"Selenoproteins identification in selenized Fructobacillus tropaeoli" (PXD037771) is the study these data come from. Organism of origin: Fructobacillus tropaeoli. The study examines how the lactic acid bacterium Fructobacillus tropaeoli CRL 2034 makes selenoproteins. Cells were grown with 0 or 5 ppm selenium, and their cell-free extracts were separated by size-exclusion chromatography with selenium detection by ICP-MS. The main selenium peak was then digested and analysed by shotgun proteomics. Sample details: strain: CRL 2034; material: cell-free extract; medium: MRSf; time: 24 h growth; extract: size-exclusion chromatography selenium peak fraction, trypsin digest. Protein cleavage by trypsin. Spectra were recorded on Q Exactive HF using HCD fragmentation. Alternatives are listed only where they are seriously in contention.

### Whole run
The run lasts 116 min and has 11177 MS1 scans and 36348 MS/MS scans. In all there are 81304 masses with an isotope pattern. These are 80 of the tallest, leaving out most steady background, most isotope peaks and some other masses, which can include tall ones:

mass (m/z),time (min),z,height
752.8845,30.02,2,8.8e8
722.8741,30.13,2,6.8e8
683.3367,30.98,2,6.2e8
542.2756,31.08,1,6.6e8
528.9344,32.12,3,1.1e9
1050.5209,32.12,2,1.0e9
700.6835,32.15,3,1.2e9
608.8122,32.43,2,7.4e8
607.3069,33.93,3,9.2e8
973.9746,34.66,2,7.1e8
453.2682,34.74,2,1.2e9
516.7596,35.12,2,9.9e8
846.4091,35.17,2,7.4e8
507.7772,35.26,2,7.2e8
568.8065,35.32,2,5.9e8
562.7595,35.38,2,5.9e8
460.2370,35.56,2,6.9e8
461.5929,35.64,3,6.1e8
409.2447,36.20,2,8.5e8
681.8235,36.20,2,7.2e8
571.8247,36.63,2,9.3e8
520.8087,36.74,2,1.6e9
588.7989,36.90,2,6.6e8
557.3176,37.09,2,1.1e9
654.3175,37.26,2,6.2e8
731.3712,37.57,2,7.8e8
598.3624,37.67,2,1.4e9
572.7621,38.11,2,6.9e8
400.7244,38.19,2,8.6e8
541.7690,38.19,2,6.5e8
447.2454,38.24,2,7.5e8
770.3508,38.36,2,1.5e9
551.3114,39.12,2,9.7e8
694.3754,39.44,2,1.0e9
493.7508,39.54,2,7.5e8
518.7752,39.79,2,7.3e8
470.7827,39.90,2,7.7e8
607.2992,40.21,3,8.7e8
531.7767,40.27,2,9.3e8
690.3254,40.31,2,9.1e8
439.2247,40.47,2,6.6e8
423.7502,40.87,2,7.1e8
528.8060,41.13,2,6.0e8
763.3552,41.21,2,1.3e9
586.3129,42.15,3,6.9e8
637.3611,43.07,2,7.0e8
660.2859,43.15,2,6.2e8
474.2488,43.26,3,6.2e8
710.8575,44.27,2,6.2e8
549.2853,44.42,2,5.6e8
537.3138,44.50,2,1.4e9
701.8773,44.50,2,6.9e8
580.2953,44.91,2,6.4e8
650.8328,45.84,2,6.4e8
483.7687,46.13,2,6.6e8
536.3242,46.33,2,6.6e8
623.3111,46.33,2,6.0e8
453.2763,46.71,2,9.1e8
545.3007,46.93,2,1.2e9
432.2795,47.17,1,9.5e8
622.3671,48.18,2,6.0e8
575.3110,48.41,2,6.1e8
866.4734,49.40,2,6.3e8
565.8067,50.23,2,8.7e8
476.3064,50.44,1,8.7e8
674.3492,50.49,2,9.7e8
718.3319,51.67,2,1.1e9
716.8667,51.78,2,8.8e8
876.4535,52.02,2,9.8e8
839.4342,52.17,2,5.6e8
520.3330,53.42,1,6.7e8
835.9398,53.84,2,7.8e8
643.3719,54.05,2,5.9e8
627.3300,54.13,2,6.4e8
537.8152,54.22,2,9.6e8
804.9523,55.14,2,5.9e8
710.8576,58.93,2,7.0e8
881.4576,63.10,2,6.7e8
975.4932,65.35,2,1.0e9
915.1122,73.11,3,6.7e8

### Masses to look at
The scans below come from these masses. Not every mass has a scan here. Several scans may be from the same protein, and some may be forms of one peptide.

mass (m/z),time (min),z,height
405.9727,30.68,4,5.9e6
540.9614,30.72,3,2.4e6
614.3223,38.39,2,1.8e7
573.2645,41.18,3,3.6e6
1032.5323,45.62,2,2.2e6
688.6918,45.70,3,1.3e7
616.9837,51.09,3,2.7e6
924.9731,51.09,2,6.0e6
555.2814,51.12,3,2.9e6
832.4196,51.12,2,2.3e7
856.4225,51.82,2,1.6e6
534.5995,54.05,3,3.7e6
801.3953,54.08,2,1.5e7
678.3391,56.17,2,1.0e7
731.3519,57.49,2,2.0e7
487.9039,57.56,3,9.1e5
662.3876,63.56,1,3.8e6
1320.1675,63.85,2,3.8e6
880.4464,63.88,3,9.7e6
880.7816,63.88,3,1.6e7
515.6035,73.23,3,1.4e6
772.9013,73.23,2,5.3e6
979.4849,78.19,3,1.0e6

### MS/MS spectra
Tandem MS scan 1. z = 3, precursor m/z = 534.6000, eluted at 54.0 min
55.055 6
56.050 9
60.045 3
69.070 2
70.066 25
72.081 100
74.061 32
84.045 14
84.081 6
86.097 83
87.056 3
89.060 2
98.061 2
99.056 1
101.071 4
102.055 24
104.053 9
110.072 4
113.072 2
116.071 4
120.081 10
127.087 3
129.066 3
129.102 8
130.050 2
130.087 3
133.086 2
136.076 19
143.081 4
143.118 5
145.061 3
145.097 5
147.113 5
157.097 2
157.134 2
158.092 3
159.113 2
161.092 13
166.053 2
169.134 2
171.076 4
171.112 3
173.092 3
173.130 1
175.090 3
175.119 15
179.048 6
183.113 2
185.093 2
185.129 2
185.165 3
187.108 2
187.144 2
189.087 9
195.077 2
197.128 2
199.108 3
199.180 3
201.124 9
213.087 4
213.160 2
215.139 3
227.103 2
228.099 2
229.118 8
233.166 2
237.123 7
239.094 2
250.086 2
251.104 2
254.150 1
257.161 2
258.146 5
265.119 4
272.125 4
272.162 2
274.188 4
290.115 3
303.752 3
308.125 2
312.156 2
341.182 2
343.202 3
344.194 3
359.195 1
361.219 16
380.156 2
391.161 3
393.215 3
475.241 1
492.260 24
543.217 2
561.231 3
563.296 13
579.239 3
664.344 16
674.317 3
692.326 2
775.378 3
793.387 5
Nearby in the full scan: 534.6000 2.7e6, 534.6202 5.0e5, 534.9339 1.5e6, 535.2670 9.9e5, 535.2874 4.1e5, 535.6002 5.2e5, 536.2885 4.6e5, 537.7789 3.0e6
Labelled peaks: 175.119 [y1], 274.188 [y2], 361.219 [y3], 492.260 [y4], 563.296 [y5], 664.344 [y6], 793.387 [y7], 189.087 [b2], 158.092 [y1-NH3], 257.161 [y2-NH3], 344.194 [y3-NH3], 775.378 [y7-H2O], 171.076 [b2-H2O], 272.125 [b3-H2O], 579.239 [b6-H2O], 692.326 [b7-H2O], 74.061 [a1], 161.092 [a2], 143.118 [GI-CO internal], 145.061 [SG internal], 145.097 [TA-CO internal], 159.113 [SV-CO internal], 171.112 [GI internal], 173.092 [TA internal], 185.165 [IV-CO internal], 187.108 [SV internal], 201.124 [VE-CO internal], 213.160 [IV internal], 229.118 [VE internal], 237.123 [TY-CO internal], 251.104 [YS internal], 258.146 [SGI internal], 265.119 [TY internal], 290.115 [AMS internal], 308.125 [YSG internal], 60.045 [immonium S], 72.081 [immonium V], 84.045 [immonium E-H2O], 86.097 [immonium L/I], 102.055 [immonium E], 104.053 [immonium M], 136.076 [immonium Y]
Possible peptides:
1) TSTYSGIVETAMSVR, probability 0.99
Protein: DNA helicase IV (HelD) (R53137_KAKDMLNK_00975, A0ABM9MW83)

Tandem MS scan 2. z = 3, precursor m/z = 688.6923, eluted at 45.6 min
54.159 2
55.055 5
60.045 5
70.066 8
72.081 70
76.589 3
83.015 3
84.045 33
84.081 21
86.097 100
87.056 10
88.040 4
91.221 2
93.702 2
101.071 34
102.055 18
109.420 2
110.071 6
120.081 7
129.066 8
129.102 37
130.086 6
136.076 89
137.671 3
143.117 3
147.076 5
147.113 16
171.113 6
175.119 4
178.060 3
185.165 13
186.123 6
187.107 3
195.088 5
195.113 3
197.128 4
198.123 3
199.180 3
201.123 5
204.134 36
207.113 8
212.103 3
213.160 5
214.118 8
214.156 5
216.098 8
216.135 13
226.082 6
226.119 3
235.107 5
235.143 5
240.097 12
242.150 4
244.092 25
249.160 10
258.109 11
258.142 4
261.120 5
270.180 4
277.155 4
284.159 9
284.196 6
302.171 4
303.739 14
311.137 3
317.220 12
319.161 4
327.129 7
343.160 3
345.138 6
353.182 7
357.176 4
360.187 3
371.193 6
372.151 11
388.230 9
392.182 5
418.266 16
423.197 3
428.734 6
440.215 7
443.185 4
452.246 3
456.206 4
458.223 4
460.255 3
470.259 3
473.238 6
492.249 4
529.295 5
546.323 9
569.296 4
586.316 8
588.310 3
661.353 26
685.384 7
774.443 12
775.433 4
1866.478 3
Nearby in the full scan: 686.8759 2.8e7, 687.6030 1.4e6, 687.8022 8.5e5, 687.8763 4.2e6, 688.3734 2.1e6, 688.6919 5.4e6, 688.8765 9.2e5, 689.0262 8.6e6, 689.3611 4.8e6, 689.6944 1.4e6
Labelled peaks: 147.113 [y1], 204.134 [y2], 317.220 [y3], 418.266 [y4], 546.323 [y5], 661.353 [y6], 774.443 [y7], 216.135 [b2], 473.238 [b4], 586.316 [b5], 685.384 [b6], 129.102 [y1-H2O], 130.086 [y1-NH3], 186.123 [y2-H2O], 187.107 [y2-NH3], 201.123 [y4-NH3^2], 529.295 [y5-NH3], 460.255 [y8-H2O^2], 198.123 [b2-H2O], 456.206 [b4-NH3], 569.296 [b5-NH3], 60.045 [a1], 143.117 [LG-CO internal], 171.113 [LG internal], 185.165 [LV-CO internal], 207.113 [AY-CO internal], 213.160 [LV internal], 214.118 [VN internal], 214.156 [QL-CO internal], 216.098 [NE-CO internal], 226.082 [NE-H2O internal], 235.107 [AY internal], 240.097 [EQ-H2O internal], 242.150 [QL internal], 244.092 [NE internal], 249.160 [YL-CO internal], 258.109 [EQ internal], 277.155 [YL internal], 327.129 [DQT-H2O internal], 343.160 [VNE internal], 345.138 [DQT internal], 353.182 [EQL-H2O internal], 357.176 [LDQ internal], 371.193 [EQL internal], 372.151 [NEQ internal], 392.182 [YLD internal], 443.185 [NEQA internal], 458.223 [LDQT internal], 470.259 [EQLV internal], 72.081 [immonium V], 84.045 [immonium E-H2O], 84.081 [immonium K-NH3], 86.097 [immonium L/I], 87.056 [immonium N], 88.040 [immonium D], 101.071 [immonium Q], 102.055 [immonium E], 136.076 [immonium Y]
Possible peptides:
1) SKEQLVNEQAYLDQTLGK, probability 0.99
Protein: DNA helicase IV (HelD) (R53137_KAKDMLNK_00975, A0ABM9MW83)

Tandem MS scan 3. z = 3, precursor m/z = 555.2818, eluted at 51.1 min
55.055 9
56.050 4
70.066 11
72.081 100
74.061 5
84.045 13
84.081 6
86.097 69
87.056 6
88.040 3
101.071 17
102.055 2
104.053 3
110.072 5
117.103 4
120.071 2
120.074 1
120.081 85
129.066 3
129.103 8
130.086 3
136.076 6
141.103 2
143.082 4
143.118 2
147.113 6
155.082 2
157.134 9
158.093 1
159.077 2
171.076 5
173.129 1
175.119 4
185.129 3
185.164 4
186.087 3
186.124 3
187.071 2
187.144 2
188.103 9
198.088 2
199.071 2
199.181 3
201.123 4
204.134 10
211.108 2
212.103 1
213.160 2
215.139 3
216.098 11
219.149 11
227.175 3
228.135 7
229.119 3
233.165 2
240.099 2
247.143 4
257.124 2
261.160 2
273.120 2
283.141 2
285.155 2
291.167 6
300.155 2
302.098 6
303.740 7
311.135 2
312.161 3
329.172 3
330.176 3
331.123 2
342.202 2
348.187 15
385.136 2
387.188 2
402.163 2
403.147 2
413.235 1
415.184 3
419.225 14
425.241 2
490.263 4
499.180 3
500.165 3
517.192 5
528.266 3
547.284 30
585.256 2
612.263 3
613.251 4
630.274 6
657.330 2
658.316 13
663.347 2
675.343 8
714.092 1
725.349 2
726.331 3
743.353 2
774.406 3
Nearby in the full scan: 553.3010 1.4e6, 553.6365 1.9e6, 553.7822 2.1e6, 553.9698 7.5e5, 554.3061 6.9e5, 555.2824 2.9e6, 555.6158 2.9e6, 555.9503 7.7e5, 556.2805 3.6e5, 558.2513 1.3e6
Labelled peaks: 147.113 [y1], 74.061 [y1^2], 204.134 [y2], 291.167 [y3], 348.187 [y4], 419.225 [y5], 490.263 [y6], 547.284 [y7], 675.343 [y8], 774.406 [y9], 216.098 [b2], 331.123 [b3], 402.163 [b4], 517.192 [b5], 630.274 [b6], 743.353 [b7], 129.103 [y1-H2O], 130.086 [y1-NH3], 186.124 [y2-H2O], 330.176 [y4-H2O], 657.330 [y8-H2O], 658.316 [y8-NH3], 329.172 [y8-H2O^2], 198.088 [b2-H2O], 199.071 [b2-NH3], 385.136 [b4-NH3], 499.180 [b5-H2O], 500.165 [b5-NH3], 612.263 [b6-H2O], 613.251 [b6-NH3], 725.349 [b7-H2O], 726.331 [b7-NH3], 87.056 [a1], 188.103 [a2], 129.066 [GA internal], 143.082 [AA internal], 158.093 [QG-CO internal], 159.077 [DA-CO internal], 186.087 [QG internal], 187.071 [DA internal], 199.181 [LL-CO internal], 201.123 [DL-CO internal], 219.149 [FV-CO internal], 227.175 [LL internal], 228.135 [VQ internal], 229.119 [DL internal], 233.165 [LF-CO internal], 247.143 [FV internal], 257.124 [QGA internal], 261.160 [LF internal], 273.120 [AGSG internal], 285.155 [VQG internal], 300.155 [ADL internal], 302.098 [DAD internal], 342.202 [DLL internal], 403.147 [TDAD internal], 415.184 [DADL internal], 72.081 [immonium V], 84.045 [immonium Q-NH3], 84.081 [immonium K-NH3], 86.097 [immonium L/I], 88.040 [immonium D], 101.071 [immonium Q], 120.081 [immonium F]
Possible peptides:
1) NTDADLLFVQGAAGSGK, probability 0.99
Protein: DNA helicase IV (HelD) (R53137_KAKDMLNK_00975, A0ABM9MW83)

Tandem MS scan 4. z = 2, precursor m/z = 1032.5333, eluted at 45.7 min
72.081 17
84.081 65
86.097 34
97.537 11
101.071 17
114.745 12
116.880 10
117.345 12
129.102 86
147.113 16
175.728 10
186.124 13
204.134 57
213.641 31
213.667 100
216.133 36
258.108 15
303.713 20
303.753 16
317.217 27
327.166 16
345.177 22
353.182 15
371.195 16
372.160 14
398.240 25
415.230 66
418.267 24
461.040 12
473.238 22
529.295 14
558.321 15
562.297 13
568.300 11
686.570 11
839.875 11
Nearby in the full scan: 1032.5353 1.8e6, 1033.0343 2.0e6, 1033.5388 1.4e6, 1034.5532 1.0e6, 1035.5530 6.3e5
Same neutral mass as scan 2, in a different charge state and at about the same time. The peaks in common include scan 2's b2, b4, y1, y2, y3 and y4.
Labelled peaks: 147.113 [y1], 204.134 [y2], 317.217 [y3], 418.267 [y4], 216.133 [b2], 345.177 [b3], 473.238 [b4], 129.102 [y1-H2O], 186.124 [y2-H2O], 529.295 [y5-NH3], 327.166 [b3-H2O], 568.300 [b5-H2O], 353.182 [EQL-H2O internal], 371.195 [EQL internal], 72.081 [immonium V], 84.081 [immonium K-NH3], 86.097 [immonium L/I], 101.071 [immonium Q]
Possible peptides:
1) SKEQLVNEQAYLDQTLGK, probability 0.90
Protein: DNA helicase IV (HelD) (R53137_KAKDMLNK_00975, A0ABM9MW83)

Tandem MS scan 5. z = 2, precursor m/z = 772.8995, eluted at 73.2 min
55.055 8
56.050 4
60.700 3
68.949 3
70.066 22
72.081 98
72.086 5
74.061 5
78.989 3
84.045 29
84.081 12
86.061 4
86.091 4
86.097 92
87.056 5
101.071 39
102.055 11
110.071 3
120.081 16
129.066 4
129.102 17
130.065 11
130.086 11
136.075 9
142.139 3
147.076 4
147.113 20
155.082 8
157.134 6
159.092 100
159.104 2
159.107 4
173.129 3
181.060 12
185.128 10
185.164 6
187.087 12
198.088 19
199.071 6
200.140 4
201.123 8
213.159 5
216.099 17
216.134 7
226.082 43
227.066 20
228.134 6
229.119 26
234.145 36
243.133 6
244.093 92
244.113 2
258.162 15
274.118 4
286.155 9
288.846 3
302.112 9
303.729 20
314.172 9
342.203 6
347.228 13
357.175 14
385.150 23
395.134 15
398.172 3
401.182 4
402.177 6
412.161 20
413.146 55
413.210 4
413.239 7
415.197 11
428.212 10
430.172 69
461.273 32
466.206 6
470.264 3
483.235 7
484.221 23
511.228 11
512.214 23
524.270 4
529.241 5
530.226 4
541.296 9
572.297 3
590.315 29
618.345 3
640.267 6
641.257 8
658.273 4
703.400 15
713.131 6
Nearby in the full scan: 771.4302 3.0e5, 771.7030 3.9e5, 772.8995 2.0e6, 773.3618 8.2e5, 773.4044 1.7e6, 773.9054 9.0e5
Labelled peaks: 147.113 [y1], 234.145 [y2], 347.228 [y3], 461.273 [y4], 590.315 [y5], 703.400 [y6], 244.093 [b2], 430.172 [b3], 529.241 [b4], 129.102 [y1-H2O], 130.086 [y1-NH3], 216.134 [y2-H2O], 226.082 [b2-H2O], 227.066 [b2-NH3], 412.161 [b3-H2O], 413.146 [b3-NH3], 511.228 [b4-H2O], 512.214 [b4-NH3], 640.267 [b5-H2O], 641.257 [b5-NH3], 101.071 [a1], 216.099 [a2], 402.177 [a3], 157.134 [LA-CO internal], 173.129 [LS-CO internal], 185.128 [LA internal], 200.140 [NL-CO internal], 201.123 [LS internal], 228.134 [NL internal], 229.119 [VE internal], 243.133 [EL internal], 258.162 [WV-CO internal], 274.118 [DW-CO internal], 286.155 [WV internal], 302.112 [DW internal], 314.172 [ELA internal], 342.203 [VEL internal], 357.175 [IEN internal], 401.182 [DWV internal], 413.239 [VELA internal], 415.197 [WVE internal], 428.212 [AIEN internal], 470.264 [IENL internal], 530.226 [DWVE internal], 72.081 [immonium V], 84.045 [immonium E-H2O], 84.081 [immonium K-NH3], 86.097 [immonium L/I], 87.056 [immonium N], 102.055 [immonium E], 159.092 [immonium W]
Possible peptides:
1) QDWVELAIENLSK, probability 0.99
Protein: DNA helicase IV (HelD) (R53137_KAKDMLNK_00975, A0ABM9MW83)

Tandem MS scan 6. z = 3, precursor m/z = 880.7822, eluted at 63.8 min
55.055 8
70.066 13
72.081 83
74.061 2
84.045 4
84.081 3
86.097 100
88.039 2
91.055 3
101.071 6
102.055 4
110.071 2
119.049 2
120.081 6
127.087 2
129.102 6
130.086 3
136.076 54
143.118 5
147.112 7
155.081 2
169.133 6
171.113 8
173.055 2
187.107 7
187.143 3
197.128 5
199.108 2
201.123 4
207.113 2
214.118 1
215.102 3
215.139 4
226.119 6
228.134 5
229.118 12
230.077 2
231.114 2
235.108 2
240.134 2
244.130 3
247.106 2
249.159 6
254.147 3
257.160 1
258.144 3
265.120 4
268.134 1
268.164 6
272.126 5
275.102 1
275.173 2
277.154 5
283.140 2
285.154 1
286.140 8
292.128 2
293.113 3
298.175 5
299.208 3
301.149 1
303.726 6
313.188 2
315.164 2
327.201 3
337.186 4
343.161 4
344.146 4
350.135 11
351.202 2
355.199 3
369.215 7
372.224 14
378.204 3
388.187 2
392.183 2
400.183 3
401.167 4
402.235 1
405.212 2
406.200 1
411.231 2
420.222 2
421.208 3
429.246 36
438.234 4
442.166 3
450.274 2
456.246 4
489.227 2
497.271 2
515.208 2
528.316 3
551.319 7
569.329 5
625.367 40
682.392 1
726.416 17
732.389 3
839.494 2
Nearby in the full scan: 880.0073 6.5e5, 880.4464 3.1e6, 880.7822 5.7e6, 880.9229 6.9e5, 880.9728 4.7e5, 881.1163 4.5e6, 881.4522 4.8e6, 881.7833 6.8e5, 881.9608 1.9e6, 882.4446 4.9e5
Labelled peaks: 147.112 [y1], 74.061 [y1^2], 275.173 [y2], 372.224 [y3], 429.246 [y4], 528.316 [y5], 625.367 [y6], 313.188 [y6^2], 726.416 [y7], 839.494 [y8], 199.108 [b2], 298.175 [b3], 369.215 [b4], 456.246 [b5], 569.329 [b6], 732.389 [b7], 129.102 [y1-H2O], 130.086 [y1-NH3], 257.160 [y2-H2O], 258.144 [y2-NH3], 355.199 [y3-NH3], 351.202 [b4-H2O], 438.234 [b5-H2O], 551.319 [b6-H2O], 171.113 [a2], 127.087 [GP-CO internal], 155.081 [GP internal], 169.133 [PV-CO internal], 173.055 [DG internal], 187.107 [DV-CO internal], 187.143 [LT-CO internal], 197.128 [PV internal], 201.123 [SI internal], 215.102 [DV internal], 215.139 [LT internal], 226.119 [PQ internal], 228.134 [GGL internal], 229.118 [VE internal], 230.077 [DGG internal], 249.159 [IY-CO internal], 265.120 [EY-CO internal], 268.164 [PVA internal], 272.126 [GDV internal], 275.102 [EY-H2O internal], 277.154 [IY internal], 283.140 [GPQ internal], 285.154 [GGLG internal], 286.140 [LGD internal], 293.113 [EY internal], 343.161 [DGGL internal], 344.146 [DVE internal], 378.204 [YLT internal], 388.187 [EYL-H2O internal], 392.183 [VEY internal], 401.167 [GDVE internal], 406.200 [EYL internal], 70.066 [immonium P], 72.081 [immonium V], 84.045 [immonium E-H2O], 84.081 [immonium K-NH3], 86.097 [immonium L/I], 88.039 [immonium D], 101.071 [immonium Q], 102.055 [immonium E], 136.076 [immonium Y]
Possible peptides:
1) TPVASIYYDGGLGDVEYLTPVGPQK at M+1, probability 0.99
Protein: DNA helicase IV (HelD) (R53137_KAKDMLNK_00975, A0ABM9MW83)

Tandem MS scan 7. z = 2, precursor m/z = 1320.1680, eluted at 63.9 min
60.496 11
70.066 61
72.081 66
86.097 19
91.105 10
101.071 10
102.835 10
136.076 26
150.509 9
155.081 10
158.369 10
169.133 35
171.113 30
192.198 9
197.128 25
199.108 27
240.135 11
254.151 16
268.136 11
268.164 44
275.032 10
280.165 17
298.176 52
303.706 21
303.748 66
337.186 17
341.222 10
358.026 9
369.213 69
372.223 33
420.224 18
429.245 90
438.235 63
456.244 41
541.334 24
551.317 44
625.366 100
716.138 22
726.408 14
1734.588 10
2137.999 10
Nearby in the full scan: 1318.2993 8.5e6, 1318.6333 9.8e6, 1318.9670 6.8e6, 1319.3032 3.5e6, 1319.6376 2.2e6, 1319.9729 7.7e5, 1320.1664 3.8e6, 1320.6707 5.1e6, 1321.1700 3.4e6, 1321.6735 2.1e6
Labelled peaks: 372.223 [y3], 429.245 [y4], 625.366 [y6], 726.408 [y7], 199.108 [b2], 298.176 [b3], 369.213 [b4], 456.244 [b5], 280.165 [b3-H2O], 438.235 [b5-H2O], 551.317 [b6-H2O], 171.113 [a2], 155.081 [GP internal], 169.133 [PV-CO internal], 197.128 [PV internal], 254.151 [PVG internal], 268.164 [PVA internal], 70.066 [immonium P], 72.081 [immonium V], 86.097 [immonium L/I], 101.071 [immonium Q], 136.076 [immonium Y]
Possible peptides:
1) TPVASIYYDGGLGDVEYLTPVGPQK, probability 0.90
Protein: DNA helicase IV (HelD) (R53137_KAKDMLNK_00975, A0ABM9MW83)

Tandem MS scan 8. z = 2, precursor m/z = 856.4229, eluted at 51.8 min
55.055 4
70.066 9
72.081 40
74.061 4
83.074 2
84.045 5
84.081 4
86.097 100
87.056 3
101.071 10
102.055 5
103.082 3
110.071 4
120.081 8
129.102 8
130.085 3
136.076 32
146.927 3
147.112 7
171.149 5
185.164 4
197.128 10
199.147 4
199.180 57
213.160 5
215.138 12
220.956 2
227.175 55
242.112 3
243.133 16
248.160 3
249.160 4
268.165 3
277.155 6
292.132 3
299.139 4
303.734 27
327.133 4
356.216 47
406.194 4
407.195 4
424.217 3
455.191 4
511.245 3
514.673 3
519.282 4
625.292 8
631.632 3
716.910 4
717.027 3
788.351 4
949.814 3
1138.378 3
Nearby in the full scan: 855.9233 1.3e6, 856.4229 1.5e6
Labelled peaks: 147.112 [y1], 424.217 [y3], 511.245 [y4], 625.292 [y5], 788.351 [y6], 227.175 [b2], 356.216 [b3], 129.102 [y1-H2O], 130.085 [y1-NH3], 407.195 [y3-NH3], 199.180 [a2], 215.138 [LE-CO internal], 243.133 [LE internal], 249.160 [IY-CO internal], 277.155 [IY internal], 299.139 [YY-CO internal], 327.133 [YY internal], 406.194 [EIY internal], 455.191 [YYQ internal], 519.282 [LEIY internal], 84.045 [immonium E-H2O], 84.081 [immonium K-NH3], 86.097 [immonium L/I], 87.056 [immonium N], 101.071 [immonium Q], 102.055 [immonium E], 136.076 [immonium Y]
Possible peptides:
1) ILEIYYQYNSNYK at M+1, probability 0.99
Protein: DNA helicase IV (HelD) (R53137_KAKDMLNK_00975, A0ABM9MW83)

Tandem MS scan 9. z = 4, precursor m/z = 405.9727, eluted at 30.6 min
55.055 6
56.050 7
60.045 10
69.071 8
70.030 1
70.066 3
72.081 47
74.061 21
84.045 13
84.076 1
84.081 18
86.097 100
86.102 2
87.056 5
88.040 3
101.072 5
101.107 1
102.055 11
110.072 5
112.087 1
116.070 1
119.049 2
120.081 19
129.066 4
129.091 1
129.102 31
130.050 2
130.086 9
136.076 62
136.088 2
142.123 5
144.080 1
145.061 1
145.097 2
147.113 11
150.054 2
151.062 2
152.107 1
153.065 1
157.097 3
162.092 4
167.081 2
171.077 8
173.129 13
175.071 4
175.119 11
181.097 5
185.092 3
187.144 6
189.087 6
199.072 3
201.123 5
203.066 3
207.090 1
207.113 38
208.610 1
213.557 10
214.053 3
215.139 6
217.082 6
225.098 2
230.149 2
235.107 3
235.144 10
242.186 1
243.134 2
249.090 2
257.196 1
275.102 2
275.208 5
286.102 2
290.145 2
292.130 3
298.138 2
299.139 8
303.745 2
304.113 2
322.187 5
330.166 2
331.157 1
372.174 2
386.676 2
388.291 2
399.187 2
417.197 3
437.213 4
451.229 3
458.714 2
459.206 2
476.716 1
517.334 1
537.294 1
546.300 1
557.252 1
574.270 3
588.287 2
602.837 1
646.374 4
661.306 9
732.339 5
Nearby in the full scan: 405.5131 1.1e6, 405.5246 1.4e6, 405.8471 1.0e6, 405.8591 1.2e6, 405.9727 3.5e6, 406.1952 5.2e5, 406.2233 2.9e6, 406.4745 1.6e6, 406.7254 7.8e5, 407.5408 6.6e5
Labelled peaks: 147.113 [y1], 74.061 [y1^2], 275.208 [y2], 388.291 [y3], 517.334 [y4], 646.374 [y5], 546.300 [y9^2], 602.837 [y10^2], 215.139 [b2], 330.166 [b3], 417.197 [b4], 129.102 [y1-H2O], 130.086 [y1-NH3], 257.196 [y2-H2O], 537.294 [y9-H2O^2], 399.187 [b4-H2O], 187.144 [a2], 286.102 [TDS-H2O internal], 304.113 [TDS internal], 372.174 [EEI internal], 60.045 [immonium S], 84.045 [immonium E-H2O], 84.081 [immonium K-NH3], 86.097 [immonium L/I], 88.040 [immonium D], 101.107 [immonium K], 102.055 [immonium E]
Possible peptides:
1) ITDSLESTKEEIKK, probability 0.99
Protein: DNA helicase IV (HelD) (R53137_KAKDMLNK_00975, A0ABM9MW83)

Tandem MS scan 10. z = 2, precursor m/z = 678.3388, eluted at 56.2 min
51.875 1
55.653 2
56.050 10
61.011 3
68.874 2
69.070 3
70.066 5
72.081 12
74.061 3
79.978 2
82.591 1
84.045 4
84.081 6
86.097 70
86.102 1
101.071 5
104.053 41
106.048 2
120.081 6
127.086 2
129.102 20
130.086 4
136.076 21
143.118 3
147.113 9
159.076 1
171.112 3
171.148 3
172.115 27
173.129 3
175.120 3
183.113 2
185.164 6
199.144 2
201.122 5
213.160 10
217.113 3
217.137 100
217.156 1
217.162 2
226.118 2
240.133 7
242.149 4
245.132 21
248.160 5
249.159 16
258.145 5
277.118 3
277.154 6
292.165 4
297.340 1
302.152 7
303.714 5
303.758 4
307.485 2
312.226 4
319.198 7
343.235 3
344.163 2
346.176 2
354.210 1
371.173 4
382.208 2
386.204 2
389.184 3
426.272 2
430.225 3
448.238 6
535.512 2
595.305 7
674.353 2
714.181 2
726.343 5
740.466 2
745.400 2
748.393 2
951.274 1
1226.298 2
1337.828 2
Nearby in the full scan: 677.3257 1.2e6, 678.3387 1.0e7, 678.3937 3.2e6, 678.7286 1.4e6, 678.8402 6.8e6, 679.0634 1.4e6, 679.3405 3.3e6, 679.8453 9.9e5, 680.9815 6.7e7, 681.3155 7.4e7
Labelled peaks: 147.113 [y1], 248.160 [y2], 319.198 [y3], 448.238 [y4], 595.305 [y5], 726.343 [y6], 245.132 [b2], 302.152 [b3], 389.184 [b4], 129.102 [y1-H2O], 130.086 [y1-NH3], 430.225 [y4-H2O], 371.173 [b4-H2O], 217.137 [a2], 143.118 [LG-CO internal], 171.112 [LG internal], 173.129 [SL-CO internal], 183.113 [SL-H2O internal], 201.122 [SL internal], 240.133 [LGS-H2O internal], 242.149 [LQ internal], 258.145 [LGS internal], 277.118 [FE internal], 386.204 [GSLQ internal], 74.061 [immonium T], 84.045 [immonium E-H2O], 84.081 [immonium K-NH3], 86.097 [immonium L/I], 101.071 [immonium Q], 104.053 [immonium M], 120.081 [immonium F]
Possible peptides:
1) MLGSLQMFEATK, probability 0.99
Protein: DNA helicase IV (HelD) (R53137_KAKDMLNK_00975, A0ABM9MW83)

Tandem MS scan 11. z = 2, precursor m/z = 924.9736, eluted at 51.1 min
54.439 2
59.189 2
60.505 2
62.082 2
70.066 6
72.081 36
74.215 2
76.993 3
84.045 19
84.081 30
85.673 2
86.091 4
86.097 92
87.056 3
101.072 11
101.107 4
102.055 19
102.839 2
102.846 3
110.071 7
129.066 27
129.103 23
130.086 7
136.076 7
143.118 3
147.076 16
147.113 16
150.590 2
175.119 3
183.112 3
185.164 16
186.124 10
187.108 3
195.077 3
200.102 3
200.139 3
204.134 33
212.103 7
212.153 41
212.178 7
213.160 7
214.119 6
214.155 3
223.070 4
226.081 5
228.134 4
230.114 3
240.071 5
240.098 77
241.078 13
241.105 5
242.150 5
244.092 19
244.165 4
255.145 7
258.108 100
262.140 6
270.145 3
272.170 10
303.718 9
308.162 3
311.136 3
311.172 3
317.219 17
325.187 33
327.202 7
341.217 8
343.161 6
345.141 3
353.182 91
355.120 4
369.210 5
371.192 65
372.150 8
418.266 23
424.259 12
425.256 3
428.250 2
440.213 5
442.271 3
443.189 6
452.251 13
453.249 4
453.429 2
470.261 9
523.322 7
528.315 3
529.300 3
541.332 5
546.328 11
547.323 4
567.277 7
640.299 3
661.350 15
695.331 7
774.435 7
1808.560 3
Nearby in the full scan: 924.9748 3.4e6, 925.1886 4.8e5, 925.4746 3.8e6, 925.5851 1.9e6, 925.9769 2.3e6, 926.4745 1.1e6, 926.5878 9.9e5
Compared with scan 4, the neutral mass is about 215.12 Da lighter. The peaks in common include scan 4's y1, y2, y3 and y4.
Labelled peaks: 147.113 [y1], 204.134 [y2], 317.219 [y3], 418.266 [y4], 546.328 [y5], 661.350 [y6], 774.435 [y7], 258.108 [b2], 371.192 [b3], 470.261 [b4], 129.103 [y1-H2O], 130.086 [y1-NH3], 186.124 [y2-H2O], 187.108 [y2-NH3], 528.315 [y5-H2O], 529.300 [y5-NH3], 240.098 [b2-H2O], 353.182 [b3-H2O], 452.251 [b4-H2O], 567.277 [b5-NH3], 695.331 [b6-H2O], 102.055 [a1], 230.114 [a2], 185.164 [LV-CO internal], 200.102 [QA internal], 213.160 [LV internal], 214.119 [VN internal], 214.155 [QL-CO internal], 226.081 [NE-H2O internal], 242.150 [QL internal], 244.092 [NE internal], 327.202 [LVN internal], 341.217 [QLV internal], 343.161 [VNE internal], 345.141 [DQT internal], 372.150 [NEQ internal], 443.189 [NEQA internal], 72.081 [immonium V], 84.045 [immonium E-H2O], 84.081 [immonium K-NH3], 86.097 [immonium L/I], 87.056 [immonium N], 101.072 [immonium Q], 101.107 [immonium K], 136.076 [immonium Y]
Possible peptides:
1) EQLVNEQAYLDQTLGK, probability 0.99
Protein: DNA helicase IV (HelD) (R53137_KAKDMLNK_00975, A0ABM9MW83)

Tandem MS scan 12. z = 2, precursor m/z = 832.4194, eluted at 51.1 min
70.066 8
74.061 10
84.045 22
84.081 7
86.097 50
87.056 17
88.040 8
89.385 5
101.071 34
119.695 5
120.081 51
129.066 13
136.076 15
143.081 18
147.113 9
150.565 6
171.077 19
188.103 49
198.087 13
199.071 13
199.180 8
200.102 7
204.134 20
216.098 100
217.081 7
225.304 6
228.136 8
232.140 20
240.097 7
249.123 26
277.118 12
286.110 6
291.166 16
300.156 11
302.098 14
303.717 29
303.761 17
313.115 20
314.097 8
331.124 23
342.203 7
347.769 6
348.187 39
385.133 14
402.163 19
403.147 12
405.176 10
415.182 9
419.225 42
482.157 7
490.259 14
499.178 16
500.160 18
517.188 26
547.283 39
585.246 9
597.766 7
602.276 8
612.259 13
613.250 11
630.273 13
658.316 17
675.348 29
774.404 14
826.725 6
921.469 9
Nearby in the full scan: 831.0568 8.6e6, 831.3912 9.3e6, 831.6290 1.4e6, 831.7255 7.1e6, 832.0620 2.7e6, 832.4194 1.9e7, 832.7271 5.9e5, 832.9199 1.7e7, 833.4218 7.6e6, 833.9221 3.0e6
Same neutral mass as scan 3, at another charge and at about the same time. Recurring here: scan 3's y1, y2, y3, y4, y5, y6, y7 and y9.
Labelled peaks: 147.113 [y1], 204.134 [y2], 291.166 [y3], 348.187 [y4], 419.225 [y5], 490.259 [y6], 547.283 [y7], 774.404 [y9], 921.469 [y10], 216.098 [b2], 331.124 [b3], 402.163 [b4], 517.188 [b5], 630.273 [b6], 658.316 [y8-NH3], 198.087 [b2-H2O], 199.071 [b2-NH3], 313.115 [b3-H2O], 314.097 [b3-NH3], 385.133 [b4-NH3], 499.178 [b5-H2O], 500.160 [b5-NH3], 612.259 [b6-H2O], 613.250 [b6-NH3], 87.056 [a1], 188.103 [a2], 602.276 [a6], 129.066 [GA internal], 143.081 [AA internal], 200.102 [GAA internal], 217.081 [TD internal], 228.136 [VQ internal], 300.156 [ADL internal], 302.098 [DAD internal], 342.203 [DLL internal], 403.147 [TDAD internal], 415.182 [DADL internal], 74.061 [immonium T], 84.045 [immonium Q-NH3], 84.081 [immonium K-NH3], 86.097 [immonium L/I], 88.040 [immonium D], 101.071 [immonium Q], 120.081 [immonium F]
Possible peptides:
1) NTDADLLFVQGAAGSGK, probability 0.99
Protein: DNA helicase IV (HelD) (R53137_KAKDMLNK_00975, A0ABM9MW83)

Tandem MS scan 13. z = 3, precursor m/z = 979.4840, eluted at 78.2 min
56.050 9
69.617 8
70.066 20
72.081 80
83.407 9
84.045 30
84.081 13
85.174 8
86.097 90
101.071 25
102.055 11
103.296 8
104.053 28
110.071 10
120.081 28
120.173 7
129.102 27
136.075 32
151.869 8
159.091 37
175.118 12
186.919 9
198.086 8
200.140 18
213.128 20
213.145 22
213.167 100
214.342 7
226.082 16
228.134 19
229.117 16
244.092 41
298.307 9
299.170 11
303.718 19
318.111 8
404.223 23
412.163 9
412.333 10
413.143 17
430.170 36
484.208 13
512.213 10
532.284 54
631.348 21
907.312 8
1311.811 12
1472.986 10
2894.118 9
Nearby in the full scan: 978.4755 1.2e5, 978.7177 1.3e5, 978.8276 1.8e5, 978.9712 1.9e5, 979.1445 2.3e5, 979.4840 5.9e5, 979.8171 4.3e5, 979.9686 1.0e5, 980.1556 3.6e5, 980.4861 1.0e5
Labelled peaks: 175.118 [y1], 404.223 [y4], 532.284 [y6], 631.348 [y7], 244.092 [b2], 430.170 [b3], 226.082 [b2-H2O], 412.163 [b3-H2O], 413.143 [b3-NH3], 512.213 [b4-NH3], 101.071 [a1], 200.140 [NL-CO internal], 228.134 [NL internal], 229.117 [VE internal], 72.081 [immonium V], 84.045 [immonium E-H2O], 84.081 [immonium K-NH3], 86.097 [immonium L/I], 102.055 [immonium E], 136.075 [immonium Y], 159.091 [immonium W]
Possible peptides:
1) QDWVELAIENLSKEEYDELVGAGATR at M+1, probability 0.60
2) another sequence or form, probability 0.40
Protein: DNA helicase IV (HelD) (R53137_KAKDMLNK_00975, A0ABM9MW83), if the peptide is right

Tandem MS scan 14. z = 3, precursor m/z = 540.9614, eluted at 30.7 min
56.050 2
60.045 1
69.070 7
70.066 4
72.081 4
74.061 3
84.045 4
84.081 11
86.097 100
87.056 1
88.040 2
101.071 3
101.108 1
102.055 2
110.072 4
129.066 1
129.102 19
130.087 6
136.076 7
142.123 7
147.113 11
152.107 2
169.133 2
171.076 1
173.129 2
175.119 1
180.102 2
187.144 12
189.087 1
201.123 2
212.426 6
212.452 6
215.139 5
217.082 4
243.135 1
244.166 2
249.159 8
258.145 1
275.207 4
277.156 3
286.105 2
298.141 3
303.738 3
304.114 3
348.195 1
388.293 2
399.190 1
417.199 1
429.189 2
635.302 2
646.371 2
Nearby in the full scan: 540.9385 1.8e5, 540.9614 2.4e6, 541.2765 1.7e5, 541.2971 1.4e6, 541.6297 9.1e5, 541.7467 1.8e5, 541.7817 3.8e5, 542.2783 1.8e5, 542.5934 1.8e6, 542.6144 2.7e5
The same neutral mass as scan 9, in a different charge state and at about the same time. Shared peaks include scan 9's b2, b4, y1, y1^2, y2, y3 and y5.
Labelled peaks: 147.113 [y1], 74.061 [y1^2], 275.207 [y2], 388.293 [y3], 646.371 [y5], 215.139 [b2], 417.199 [b4], 129.102 [y1-H2O], 130.087 [y1-NH3], 399.190 [b4-H2O], 187.144 [a2], 171.076 [ST-H2O internal], 173.129 [SL-CO internal], 189.087 [ST internal], 201.123 [SL internal], 217.082 [TD internal], 243.135 [LE internal], 258.145 [KE internal], 286.105 [TDS-H2O internal], 304.114 [TDS internal], 60.045 [immonium S], 84.045 [immonium E-H2O], 84.081 [immonium K-NH3], 86.097 [immonium L/I], 88.040 [immonium D], 101.108 [immonium K], 102.055 [immonium E]
Possible peptides:
1) ITDSLESTKEEIKK, probability 0.90
Protein: DNA helicase IV (HelD) (R53137_KAKDMLNK_00975, A0ABM9MW83)

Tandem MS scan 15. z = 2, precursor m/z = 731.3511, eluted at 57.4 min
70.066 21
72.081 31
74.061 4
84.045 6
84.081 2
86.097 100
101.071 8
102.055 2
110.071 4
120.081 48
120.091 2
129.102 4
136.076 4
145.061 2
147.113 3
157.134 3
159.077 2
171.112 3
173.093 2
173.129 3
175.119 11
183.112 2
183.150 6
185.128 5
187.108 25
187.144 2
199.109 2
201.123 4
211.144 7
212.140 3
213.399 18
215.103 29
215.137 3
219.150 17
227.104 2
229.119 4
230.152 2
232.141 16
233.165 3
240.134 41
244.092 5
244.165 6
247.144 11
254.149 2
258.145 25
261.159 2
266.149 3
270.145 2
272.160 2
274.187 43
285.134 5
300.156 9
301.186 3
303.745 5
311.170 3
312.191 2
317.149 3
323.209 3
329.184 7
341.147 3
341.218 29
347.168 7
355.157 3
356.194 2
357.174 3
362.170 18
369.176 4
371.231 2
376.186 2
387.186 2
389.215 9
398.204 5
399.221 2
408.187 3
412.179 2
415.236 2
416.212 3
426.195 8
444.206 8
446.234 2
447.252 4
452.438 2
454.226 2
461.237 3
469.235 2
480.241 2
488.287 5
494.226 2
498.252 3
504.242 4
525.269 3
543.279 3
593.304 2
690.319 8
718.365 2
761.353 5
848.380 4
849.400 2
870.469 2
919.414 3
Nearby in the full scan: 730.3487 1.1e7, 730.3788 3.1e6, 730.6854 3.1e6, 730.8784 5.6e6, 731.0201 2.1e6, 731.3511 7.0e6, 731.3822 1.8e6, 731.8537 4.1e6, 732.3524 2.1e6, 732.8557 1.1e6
Labelled peaks: 175.119 [y1], 274.187 [y2], 389.215 [y3], 504.242 [y4], 690.319 [y5], 761.353 [y6], 848.380 [y7], 919.414 [y8], 145.061 [b2], 258.145 [b3], 329.184 [b4], 444.206 [b5], 543.279 [b6], 240.134 [b3-H2O], 311.170 [b4-H2O], 426.195 [b5-H2O], 525.269 [b6-H2O], 230.152 [a3], 301.186 [a4], 416.212 [a5], 157.134 [LA-CO internal], 159.077 [AS internal], 171.112 [VA internal], 173.129 [SL-CO internal], 183.112 [SL-H2O internal], 185.128 [LA internal], 201.123 [SL internal], 254.149 [SLA-H2O internal], 272.160 [SLA internal], 300.156 [LAD internal], 357.174 [ADVA internal], 387.186 [SLAD internal], 399.221 [LADV internal], 72.081 [immonium V], 86.097 [immonium L/I]
Possible peptides:
1) GSLADVASAWDDVR, probability 0.99
Protein: DNA helicase IV (HelD) (R53137_KAKDMLNK_00975, A0ABM9MW83)
Further peaks fit a co-eluting peptide: DVFVEPEGVFPPK/2 at m/z 730.37, with 147.113 [y1], 215.103 [b2], 244.165 [y2], 341.218 [y3], 362.170 [b3], 461.237 [b4], 488.287 [y4], 870.469 [y8]

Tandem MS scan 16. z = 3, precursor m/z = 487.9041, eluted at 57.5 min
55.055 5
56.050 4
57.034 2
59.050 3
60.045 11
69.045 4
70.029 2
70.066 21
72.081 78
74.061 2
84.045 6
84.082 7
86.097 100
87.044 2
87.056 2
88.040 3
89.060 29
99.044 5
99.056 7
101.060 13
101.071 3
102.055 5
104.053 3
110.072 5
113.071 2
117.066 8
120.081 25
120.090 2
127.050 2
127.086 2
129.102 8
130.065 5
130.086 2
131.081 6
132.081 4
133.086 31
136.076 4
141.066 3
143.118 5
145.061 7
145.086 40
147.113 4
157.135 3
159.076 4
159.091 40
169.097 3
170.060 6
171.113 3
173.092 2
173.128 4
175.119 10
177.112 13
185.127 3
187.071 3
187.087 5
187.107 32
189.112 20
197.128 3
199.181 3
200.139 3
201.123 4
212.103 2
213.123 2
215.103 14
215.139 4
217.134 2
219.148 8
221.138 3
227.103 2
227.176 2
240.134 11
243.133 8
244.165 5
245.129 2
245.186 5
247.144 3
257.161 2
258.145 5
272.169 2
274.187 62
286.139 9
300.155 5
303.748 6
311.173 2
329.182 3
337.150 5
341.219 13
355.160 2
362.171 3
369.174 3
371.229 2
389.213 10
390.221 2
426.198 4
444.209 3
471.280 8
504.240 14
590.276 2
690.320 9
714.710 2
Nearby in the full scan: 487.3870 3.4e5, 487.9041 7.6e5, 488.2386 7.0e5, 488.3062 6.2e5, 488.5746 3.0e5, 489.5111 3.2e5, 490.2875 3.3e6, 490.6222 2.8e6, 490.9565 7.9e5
The same neutral mass as scan 15, at another charge and at about the same time. Shared peaks include scan 15's b3, b4, b5, y1, y2, y3, y4 and y5.
Labelled peaks: 175.119 [y1], 274.187 [y2], 389.213 [y3], 504.240 [y4], 690.320 [y5], 145.061 [b2], 258.145 [b3], 329.182 [b4], 444.209 [b5], 257.161 [y2-NH3], 337.150 [y5-NH3^2], 127.050 [b2-H2O], 240.134 [b3-H2O], 311.173 [b4-H2O], 426.198 [b5-H2O], 117.066 [a2], 131.081 [AS-CO internal], 141.066 [AS-H2O internal], 143.118 [VA-CO internal], 157.135 [LA-CO internal], 159.076 [AS internal], 171.113 [VA internal], 173.128 [SL-CO internal], 185.127 [LA internal], 187.071 [AD internal], 187.107 [DV-CO internal], 201.123 [SL internal], 215.103 [DV internal], 286.139 [ADV internal], 300.155 [LAD internal], 60.045 [immonium S], 72.081 [immonium V], 86.097 [immonium L/I], 88.040 [immonium D], 159.091 [immonium W]
Possible peptides:
1) GSLADVASAWDDVR, probability 0.99
Protein: DNA helicase IV (HelD) (R53137_KAKDMLNK_00975, A0ABM9MW83)

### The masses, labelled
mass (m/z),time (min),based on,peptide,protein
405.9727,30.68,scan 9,ITDSLESTKEEIKK,DNA helicase IV (HelD) (A0ABM9MW83)
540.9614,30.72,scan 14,ITDSLESTKEEIKK,DNA helicase IV (HelD) (A0ABM9MW83)
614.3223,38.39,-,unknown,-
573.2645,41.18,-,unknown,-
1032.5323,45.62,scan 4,SKEQLVNEQAYLDQTLGK,DNA helicase IV (HelD) (A0ABM9MW83)
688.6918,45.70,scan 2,SKEQLVNEQAYLDQTLGK,DNA helicase IV (HelD) (A0ABM9MW83)
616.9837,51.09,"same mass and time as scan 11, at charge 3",EQLVNEQAYLDQTLGK,DNA helicase IV (HelD) (A0ABM9MW83)
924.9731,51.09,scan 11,EQLVNEQAYLDQTLGK,DNA helicase IV (HelD) (A0ABM9MW83)
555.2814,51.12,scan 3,NTDADLLFVQGAAGSGK,DNA helicase IV (HelD) (A0ABM9MW83)
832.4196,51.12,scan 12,NTDADLLFVQGAAGSGK,DNA helicase IV (HelD) (A0ABM9MW83)
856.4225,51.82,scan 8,ILEIYYQYNSNYK at M+1,DNA helicase IV (HelD) (A0ABM9MW83)
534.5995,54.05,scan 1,TSTYSGIVETAMSVR,DNA helicase IV (HelD) (A0ABM9MW83)
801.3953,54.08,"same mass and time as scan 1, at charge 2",TSTYSGIVETAMSVR,DNA helicase IV (HelD) (A0ABM9MW83)
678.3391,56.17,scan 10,MLGSLQMFEATK,DNA helicase IV (HelD) (A0ABM9MW83)
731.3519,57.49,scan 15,GSLADVASAWDDVR,DNA helicase IV (HelD) (A0ABM9MW83)
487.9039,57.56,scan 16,GSLADVASAWDDVR,DNA helicase IV (HelD) (A0ABM9MW83)
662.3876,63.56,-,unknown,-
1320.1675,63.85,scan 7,TPVASIYYDGGLGDVEYLTPVGPQK,DNA helicase IV (HelD) (A0ABM9MW83)
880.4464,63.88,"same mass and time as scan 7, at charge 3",TPVASIYYDGGLGDVEYLTPVGPQK,DNA helicase IV (HelD) (A0ABM9MW83)
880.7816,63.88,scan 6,TPVASIYYDGGLGDVEYLTPVGPQK at M+1,DNA helicase IV (HelD) (A0ABM9MW83)
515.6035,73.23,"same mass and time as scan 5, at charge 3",QDWVELAIENLSK,DNA helicase IV (HelD) (A0ABM9MW83)
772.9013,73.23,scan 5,QDWVELAIENLSK,DNA helicase IV (HelD) (A0ABM9MW83)
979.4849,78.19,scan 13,QDWVELAIENLSKEEYDELVGAGATR at M+1 (uncertain),"DNA helicase IV (HelD) (A0ABM9MW83), if the peptide is right"

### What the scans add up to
- Scans 1, 2, 3, 4, 5, 6, 7, 8, 9, 10, 11, 12, 14, 15 and 16: 10 peptides of DNA helicase IV (HelD) (R53137_KAKDMLNK_00975, A0ABM9MW83). These scans cover residues 2-33, 36-49, 52-66, 137-161, 221-237, 323-334, 363-375 and 401-413 of its 789 residues. Scan 13 may belong here too.